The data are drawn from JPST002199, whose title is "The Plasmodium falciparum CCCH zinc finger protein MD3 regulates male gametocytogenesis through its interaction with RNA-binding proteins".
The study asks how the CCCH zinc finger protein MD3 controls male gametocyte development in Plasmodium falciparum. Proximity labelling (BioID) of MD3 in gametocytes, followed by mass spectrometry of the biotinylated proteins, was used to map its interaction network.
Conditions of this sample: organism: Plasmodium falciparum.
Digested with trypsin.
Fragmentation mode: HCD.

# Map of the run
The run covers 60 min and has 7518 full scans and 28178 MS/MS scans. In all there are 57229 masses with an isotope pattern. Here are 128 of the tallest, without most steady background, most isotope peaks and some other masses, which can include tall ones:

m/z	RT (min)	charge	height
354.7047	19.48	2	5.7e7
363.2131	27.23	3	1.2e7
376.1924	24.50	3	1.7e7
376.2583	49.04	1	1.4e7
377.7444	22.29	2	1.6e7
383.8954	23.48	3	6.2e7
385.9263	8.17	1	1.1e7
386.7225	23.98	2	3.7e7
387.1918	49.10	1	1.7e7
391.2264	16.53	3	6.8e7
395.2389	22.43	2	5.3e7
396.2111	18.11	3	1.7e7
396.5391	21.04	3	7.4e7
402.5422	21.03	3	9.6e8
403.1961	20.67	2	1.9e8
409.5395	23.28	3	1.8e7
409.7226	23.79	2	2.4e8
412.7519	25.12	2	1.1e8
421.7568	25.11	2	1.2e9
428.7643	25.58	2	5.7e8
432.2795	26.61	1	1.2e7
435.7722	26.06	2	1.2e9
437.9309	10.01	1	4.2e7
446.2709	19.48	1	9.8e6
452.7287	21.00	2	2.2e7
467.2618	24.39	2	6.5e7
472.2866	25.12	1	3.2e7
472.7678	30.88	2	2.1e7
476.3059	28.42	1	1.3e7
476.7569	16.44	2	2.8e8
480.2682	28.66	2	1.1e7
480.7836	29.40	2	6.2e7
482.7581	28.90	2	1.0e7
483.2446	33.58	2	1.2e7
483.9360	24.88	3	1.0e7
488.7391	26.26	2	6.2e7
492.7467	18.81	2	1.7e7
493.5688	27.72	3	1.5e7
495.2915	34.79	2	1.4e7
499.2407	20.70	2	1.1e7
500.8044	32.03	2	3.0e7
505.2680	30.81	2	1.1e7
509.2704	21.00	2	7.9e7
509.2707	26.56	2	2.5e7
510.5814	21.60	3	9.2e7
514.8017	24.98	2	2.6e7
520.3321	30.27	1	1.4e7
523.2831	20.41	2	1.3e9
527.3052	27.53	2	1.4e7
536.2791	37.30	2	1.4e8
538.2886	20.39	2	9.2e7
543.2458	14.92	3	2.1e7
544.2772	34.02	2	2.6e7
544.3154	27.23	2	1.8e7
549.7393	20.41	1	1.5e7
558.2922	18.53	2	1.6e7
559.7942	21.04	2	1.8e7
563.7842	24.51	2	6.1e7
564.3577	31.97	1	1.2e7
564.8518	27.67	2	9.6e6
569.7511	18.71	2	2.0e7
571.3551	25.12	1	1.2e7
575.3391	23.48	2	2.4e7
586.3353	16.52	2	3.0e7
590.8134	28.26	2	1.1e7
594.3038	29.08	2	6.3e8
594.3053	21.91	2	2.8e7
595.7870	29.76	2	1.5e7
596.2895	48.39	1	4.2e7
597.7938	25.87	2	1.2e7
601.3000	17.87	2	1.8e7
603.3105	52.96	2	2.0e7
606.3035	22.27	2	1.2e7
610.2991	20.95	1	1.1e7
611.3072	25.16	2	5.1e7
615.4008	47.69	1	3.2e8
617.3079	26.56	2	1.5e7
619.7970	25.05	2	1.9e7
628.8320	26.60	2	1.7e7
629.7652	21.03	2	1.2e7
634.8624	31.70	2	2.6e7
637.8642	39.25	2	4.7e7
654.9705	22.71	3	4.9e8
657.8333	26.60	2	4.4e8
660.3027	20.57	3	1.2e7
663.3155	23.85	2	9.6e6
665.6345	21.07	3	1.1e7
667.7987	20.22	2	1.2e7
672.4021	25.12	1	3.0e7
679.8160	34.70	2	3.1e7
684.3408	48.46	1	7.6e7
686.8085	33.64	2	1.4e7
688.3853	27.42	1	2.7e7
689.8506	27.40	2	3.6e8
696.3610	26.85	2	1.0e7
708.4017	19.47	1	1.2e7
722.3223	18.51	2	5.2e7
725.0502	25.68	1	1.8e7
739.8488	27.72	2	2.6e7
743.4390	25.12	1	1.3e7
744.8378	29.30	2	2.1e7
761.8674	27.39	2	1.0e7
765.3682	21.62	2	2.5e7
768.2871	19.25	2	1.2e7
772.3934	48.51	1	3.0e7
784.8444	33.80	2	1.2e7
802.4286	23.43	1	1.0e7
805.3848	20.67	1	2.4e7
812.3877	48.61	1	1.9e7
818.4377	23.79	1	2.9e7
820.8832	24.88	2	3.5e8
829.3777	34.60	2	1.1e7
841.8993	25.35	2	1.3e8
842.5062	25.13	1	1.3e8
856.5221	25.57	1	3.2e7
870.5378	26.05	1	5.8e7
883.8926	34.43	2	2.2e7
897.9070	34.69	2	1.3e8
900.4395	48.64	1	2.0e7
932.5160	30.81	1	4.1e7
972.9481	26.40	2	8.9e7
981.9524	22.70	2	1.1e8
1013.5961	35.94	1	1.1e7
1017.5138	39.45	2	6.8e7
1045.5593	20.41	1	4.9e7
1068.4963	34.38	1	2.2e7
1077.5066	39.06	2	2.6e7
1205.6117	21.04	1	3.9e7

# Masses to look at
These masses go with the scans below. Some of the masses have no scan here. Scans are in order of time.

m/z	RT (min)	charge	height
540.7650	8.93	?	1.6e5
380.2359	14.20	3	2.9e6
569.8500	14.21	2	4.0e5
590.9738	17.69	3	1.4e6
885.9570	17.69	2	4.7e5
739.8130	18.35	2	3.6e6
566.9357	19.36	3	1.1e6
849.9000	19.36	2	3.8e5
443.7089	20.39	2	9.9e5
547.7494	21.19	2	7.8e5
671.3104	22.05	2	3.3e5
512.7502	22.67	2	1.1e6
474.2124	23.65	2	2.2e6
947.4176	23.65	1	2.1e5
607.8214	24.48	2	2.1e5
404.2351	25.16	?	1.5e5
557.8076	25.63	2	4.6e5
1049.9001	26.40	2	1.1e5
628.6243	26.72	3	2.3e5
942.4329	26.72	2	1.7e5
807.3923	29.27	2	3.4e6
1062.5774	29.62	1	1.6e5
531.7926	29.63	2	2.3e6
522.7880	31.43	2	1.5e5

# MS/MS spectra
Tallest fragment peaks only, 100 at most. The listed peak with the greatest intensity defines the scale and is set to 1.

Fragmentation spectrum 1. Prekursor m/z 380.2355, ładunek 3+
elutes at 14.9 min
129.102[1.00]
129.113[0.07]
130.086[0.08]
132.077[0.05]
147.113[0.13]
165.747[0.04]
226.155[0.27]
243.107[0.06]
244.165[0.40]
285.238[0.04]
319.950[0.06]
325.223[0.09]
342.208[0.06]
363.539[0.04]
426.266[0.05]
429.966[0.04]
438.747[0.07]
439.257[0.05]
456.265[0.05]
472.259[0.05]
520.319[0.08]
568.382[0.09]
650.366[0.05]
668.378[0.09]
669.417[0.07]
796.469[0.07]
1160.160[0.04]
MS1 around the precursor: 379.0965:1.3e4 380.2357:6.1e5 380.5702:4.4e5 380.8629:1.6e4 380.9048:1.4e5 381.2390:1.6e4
Matched peaks: 147.113 y1; 244.165 y2; 568.382 y5; 669.417 y6; 456.265 y8 2+; 520.319 y9 2+; 342.208 b3; 668.378 b6; 796.469 b7; 129.102 y1-H2O; 130.086 y1-NH3; 226.155 y2-H2O; 325.223 y3-H2O; 650.366 b6-H2O
ID: VKNQTPKVPK 99%

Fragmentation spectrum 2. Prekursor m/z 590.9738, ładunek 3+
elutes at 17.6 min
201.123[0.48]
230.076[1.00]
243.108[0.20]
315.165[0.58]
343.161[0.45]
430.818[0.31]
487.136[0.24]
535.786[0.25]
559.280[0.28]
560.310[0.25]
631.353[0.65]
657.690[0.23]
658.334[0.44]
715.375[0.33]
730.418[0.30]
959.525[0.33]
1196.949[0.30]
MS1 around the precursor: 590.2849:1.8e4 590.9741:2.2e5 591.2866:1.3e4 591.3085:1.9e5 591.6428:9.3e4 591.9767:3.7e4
Matched peaks: 560.310 y5; 631.353 y6; 730.418 y7; 959.525 y9; 658.334 y12 2+; 230.076 b3; 343.161 b4; 535.786 y10-NH3 2+; 315.165 a4; 201.123 int(TV); 243.108 int(NQ)
ID: GGDIINNQQTVAGNNKK 90%

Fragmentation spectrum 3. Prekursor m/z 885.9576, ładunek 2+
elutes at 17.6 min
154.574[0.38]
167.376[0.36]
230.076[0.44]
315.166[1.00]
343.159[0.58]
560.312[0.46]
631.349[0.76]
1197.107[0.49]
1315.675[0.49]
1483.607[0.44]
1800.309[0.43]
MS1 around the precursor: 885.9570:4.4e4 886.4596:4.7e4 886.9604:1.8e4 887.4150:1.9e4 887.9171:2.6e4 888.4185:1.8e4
Same neutral mass as scan 2, in a different charge state and at about the same time. Recurring here: that scan's b3, b4, y5 and y6.
Matched peaks: 560.312 y5; 631.349 y6; 1315.675 y12; 230.076 b3; 343.159 b4; 315.166 a4
ID: GGDIINNQQTVAGNNKK 90%

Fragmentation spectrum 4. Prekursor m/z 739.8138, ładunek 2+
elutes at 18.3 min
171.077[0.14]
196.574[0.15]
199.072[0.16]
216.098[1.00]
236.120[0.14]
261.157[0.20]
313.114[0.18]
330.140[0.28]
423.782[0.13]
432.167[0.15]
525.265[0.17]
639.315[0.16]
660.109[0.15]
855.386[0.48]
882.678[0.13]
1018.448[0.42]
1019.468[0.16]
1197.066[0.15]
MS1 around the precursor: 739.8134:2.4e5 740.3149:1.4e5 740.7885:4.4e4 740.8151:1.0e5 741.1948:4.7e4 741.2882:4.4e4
Matched peaks: 261.157 y2; 525.265 y4; 639.315 y5; 855.386 y7; 1018.448 y8; 216.098 b2; 330.140 b3; 199.072 b2-NH3; 313.114 b3-NH3
ID: TNNMYDTNTYNK 99%

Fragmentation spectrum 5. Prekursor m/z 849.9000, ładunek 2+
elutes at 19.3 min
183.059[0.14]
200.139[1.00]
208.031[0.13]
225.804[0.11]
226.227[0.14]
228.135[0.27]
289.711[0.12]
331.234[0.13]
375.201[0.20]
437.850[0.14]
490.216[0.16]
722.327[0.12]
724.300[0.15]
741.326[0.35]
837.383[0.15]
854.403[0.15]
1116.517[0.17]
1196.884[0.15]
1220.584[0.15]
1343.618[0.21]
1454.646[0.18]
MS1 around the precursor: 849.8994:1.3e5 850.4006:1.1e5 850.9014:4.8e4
Matched peaks: 375.201 y3; 741.326 y6; 854.403 y7; 1343.618 y11; 228.135 b2; 724.300 y6-NH3; 837.383 y7-NH3; 1454.646 y12-NH3; 200.139 a2
ID: NIQNNNFINHDNNK 90%

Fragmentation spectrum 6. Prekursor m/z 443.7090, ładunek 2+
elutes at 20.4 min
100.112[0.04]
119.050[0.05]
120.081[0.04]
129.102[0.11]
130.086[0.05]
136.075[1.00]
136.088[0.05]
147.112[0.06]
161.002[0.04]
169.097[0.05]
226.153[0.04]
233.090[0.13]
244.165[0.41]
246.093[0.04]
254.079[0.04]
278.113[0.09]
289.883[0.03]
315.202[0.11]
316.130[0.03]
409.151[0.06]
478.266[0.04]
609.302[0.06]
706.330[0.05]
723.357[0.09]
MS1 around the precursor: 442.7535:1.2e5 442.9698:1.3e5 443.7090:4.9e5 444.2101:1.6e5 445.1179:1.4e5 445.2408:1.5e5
Matched peaks: 147.112 y1; 244.165 y2; 315.202 y3; 478.266 y4; 609.302 y5; 278.113 b2; 409.151 b3; 129.102 y1-H2O; 130.086 y1-NH3; 226.153 y2-H2O; 169.097 int(AP); 136.075 Imm-Y
ID: YNMYAPK 99%

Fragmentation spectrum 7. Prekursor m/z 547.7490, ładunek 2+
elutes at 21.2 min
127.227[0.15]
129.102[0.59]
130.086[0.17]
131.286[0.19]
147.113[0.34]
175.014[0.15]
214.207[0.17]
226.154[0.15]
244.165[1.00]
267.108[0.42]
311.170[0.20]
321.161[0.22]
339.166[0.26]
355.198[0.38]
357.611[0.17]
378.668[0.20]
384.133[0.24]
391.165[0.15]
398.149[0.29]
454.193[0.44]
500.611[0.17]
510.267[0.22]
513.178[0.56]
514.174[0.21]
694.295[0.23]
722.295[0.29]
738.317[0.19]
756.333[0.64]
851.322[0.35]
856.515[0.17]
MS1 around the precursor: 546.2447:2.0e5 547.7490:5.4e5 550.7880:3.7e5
Matched peaks: 147.113 y1; 244.165 y2; 510.267 y4; 321.161 y5 2+; 756.333 y6; 378.668 y6 2+; 339.166 b3; 454.193 b4; 722.295 b6; 129.102 y1-H2O; 130.086 y1-NH3; 226.154 y2-H2O; 355.198 y3-H2O; 738.317 y6-H2O; 311.170 a3; 694.295 a6; 267.108 int(HE); 384.133 int(DMH); 398.149 int(MHE); 513.178 int(DMHE)
ID: [Gln->pyro-Glu]-QNIDMHEPK 99%

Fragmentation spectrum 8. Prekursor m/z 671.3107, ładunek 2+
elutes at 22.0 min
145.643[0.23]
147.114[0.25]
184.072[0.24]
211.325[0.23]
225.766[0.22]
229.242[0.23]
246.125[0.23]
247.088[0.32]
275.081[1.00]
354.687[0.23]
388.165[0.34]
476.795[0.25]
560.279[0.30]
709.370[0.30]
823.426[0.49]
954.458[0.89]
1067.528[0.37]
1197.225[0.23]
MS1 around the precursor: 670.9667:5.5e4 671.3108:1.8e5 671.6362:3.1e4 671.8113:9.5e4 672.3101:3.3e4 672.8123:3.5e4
Matched peaks: 147.114 y1; 709.370 y7; 823.426 y8; 954.458 y9; 1067.528 y10; 275.081 b2; 388.165 b3; 247.088 a2
ID: NC[Carbamidomethyl]IMNSTSSSLK 90%

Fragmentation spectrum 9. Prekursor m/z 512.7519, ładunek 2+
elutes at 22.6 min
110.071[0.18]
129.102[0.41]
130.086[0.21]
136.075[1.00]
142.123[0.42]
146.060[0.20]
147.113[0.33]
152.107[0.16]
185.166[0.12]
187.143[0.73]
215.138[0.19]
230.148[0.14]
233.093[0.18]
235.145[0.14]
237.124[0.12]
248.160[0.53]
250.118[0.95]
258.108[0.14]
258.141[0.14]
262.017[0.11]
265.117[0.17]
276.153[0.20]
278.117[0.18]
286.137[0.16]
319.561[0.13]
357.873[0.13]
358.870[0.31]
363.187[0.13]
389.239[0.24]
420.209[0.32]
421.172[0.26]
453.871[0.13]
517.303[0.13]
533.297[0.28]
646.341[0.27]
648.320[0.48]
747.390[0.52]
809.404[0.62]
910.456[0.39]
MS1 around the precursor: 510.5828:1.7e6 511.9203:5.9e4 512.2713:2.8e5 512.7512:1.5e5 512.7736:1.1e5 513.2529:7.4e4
Matched peaks: 147.113 y1; 248.160 y2; 363.187 y3; 420.209 y4; 533.297 y5; 648.320 y6; 747.390 y7; 910.456 y8; 278.117 b2; 129.102 y1-H2O; 130.086 y1-NH3; 230.148 y2-H2O; 250.118 a2; 136.075 Imm-Y
ID: NYVDIGDTK 99%

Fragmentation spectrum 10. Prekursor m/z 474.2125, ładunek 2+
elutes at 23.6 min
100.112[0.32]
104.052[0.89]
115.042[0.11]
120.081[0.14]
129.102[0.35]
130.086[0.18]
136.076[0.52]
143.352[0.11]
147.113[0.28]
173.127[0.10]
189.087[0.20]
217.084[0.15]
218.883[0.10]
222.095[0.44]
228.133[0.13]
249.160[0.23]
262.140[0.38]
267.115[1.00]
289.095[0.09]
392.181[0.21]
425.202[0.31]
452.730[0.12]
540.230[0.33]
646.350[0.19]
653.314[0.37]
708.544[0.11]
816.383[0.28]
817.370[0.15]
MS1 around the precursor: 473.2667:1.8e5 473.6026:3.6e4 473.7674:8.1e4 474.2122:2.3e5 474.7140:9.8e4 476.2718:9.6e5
Matched peaks: 147.113 y1; 262.140 y2; 425.202 y3; 540.230 y4; 653.314 y5; 816.383 y6; 129.102 y1-H2O; 130.086 y1-NH3; 267.115 a2; 392.181 int(YID); 104.052 Imm-M; 136.076 Imm-Y
ID: MYIDYDK 99%

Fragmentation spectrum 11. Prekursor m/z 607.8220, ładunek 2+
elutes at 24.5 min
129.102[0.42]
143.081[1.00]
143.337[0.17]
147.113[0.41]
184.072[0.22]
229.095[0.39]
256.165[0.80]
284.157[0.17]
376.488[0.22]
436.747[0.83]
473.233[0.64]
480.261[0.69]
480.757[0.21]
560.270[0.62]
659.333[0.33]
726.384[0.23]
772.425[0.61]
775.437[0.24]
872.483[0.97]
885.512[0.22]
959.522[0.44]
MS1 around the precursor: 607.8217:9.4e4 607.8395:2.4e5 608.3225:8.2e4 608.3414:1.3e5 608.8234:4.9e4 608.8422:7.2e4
Matched peaks: 147.113 y1; 473.233 y4; 560.270 y5; 659.333 y6; 772.425 y7; 885.512 y8; 229.095 b2; 129.102 y1-H2O
ID: NNTLLVSPNDK 99%

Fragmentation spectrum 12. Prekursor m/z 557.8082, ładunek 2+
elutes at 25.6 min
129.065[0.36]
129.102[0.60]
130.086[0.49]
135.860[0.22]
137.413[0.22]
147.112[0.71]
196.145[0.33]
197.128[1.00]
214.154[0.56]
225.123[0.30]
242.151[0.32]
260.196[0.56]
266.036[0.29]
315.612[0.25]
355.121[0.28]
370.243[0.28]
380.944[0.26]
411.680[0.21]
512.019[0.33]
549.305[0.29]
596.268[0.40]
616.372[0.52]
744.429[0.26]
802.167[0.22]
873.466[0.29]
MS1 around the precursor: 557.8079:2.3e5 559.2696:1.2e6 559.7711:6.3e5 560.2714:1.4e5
Matched peaks: 147.112 y1; 260.196 y2; 616.372 y5; 744.429 y6; 873.466 y7; 242.151 b2; 129.102 y1-H2O; 130.086 y1-NH3; 370.243 y3-H2O; 225.123 b2-NH3; 596.268 b5-H2O; 214.154 a2; 549.305 parent-NH3 2+
ID: QLEQDIQLK 99%

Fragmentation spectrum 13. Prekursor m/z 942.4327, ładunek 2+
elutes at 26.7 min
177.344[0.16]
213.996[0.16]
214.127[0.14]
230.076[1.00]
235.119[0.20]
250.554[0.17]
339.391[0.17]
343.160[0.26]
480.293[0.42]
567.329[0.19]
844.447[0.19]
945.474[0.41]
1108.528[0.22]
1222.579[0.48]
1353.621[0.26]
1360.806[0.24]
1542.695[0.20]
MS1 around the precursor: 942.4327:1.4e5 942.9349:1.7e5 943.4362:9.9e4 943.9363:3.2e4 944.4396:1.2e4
Matched peaks: 480.293 y4; 567.329 y5; 945.474 y8; 1108.528 y9; 1222.579 y10; 1353.621 y11; 230.076 b2; 343.160 b3; 235.119 int(PH)
ID: DNISTMNYTNYSPHVK 99%

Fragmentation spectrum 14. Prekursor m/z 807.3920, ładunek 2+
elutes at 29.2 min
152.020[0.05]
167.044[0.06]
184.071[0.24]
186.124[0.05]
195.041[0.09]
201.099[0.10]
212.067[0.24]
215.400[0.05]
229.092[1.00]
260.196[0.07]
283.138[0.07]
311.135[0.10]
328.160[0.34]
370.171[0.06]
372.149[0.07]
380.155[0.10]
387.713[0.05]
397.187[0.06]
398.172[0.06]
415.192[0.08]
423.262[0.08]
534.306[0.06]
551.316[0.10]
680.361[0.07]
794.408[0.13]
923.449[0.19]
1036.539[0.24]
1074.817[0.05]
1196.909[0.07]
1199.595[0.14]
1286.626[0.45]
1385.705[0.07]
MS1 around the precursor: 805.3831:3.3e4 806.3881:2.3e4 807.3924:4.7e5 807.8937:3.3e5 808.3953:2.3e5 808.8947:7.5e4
Matched peaks: 260.196 y2; 423.262 y3; 551.316 y4; 680.361 y5; 794.408 y6; 923.449 y7; 1036.539 y8; 1199.595 y9; 1286.626 y10; 1385.705 y11; 229.092 b2; 328.160 b3; 415.192 b4; 212.067 b2-NH3; 311.135 b3-NH3; 397.187 b4-H2O; 398.172 b4-NH3; 201.099 a2; 372.149 int(NEQ)
ID: NNVSYLENEQYLK 99%

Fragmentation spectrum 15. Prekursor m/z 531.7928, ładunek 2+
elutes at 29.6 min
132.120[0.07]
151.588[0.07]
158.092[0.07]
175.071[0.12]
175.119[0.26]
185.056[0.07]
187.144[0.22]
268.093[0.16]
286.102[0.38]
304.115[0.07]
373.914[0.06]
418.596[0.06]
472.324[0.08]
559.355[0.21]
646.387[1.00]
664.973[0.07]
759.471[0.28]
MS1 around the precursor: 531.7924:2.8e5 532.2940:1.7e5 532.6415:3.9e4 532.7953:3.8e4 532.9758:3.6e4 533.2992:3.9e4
Matched peaks: 175.119 y1; 472.324 y4; 559.355 y5; 646.387 y6; 759.471 y7; 304.115 b3; 158.092 y1-NH3; 185.056 b2-H2O; 286.102 b3-H2O; 175.071 a2
ID: DSTLSSIAIR 99%

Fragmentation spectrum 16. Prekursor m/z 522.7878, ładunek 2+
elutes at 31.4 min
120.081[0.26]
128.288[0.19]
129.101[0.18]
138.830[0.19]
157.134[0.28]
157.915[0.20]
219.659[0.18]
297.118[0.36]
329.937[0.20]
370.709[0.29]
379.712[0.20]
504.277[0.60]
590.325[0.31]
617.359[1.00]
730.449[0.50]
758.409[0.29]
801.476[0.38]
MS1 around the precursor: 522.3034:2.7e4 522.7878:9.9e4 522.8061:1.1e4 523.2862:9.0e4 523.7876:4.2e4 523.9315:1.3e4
Matched peaks: 504.277 y4; 617.359 y5; 730.449 y6; 801.476 y7; 297.118 b3-H2O
ID: ENALLELSR 99%

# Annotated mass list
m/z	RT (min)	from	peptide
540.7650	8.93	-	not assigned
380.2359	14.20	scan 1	VKNQTPKVPK
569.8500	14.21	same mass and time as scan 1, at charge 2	VKNQTPKVPK
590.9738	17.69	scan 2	GGDIINNQQTVAGNNKK
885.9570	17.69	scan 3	GGDIINNQQTVAGNNKK
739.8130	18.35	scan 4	TNNMYDTNTYNK
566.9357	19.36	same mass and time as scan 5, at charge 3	NIQNNNFINHDNNK
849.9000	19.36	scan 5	NIQNNNFINHDNNK
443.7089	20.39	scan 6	YNMYAPK
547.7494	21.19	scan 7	[Gln->pyro-Glu]-QNIDMHEPK
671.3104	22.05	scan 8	NC[Carbamidomethyl]IMNSTSSSLK
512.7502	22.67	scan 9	NYVDIGDTK
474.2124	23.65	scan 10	MYIDYDK
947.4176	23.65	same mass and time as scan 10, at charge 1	MYIDYDK
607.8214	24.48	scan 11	NNTLLVSPNDK
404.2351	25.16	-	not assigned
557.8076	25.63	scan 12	QLEQDIQLK
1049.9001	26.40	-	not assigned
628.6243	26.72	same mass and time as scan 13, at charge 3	DNISTMNYTNYSPHVK
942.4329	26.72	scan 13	DNISTMNYTNYSPHVK
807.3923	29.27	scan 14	NNVSYLENEQYLK
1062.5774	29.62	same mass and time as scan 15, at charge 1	DSTLSSIAIR
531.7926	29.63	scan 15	DSTLSSIAIR
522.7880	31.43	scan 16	ENALLELSR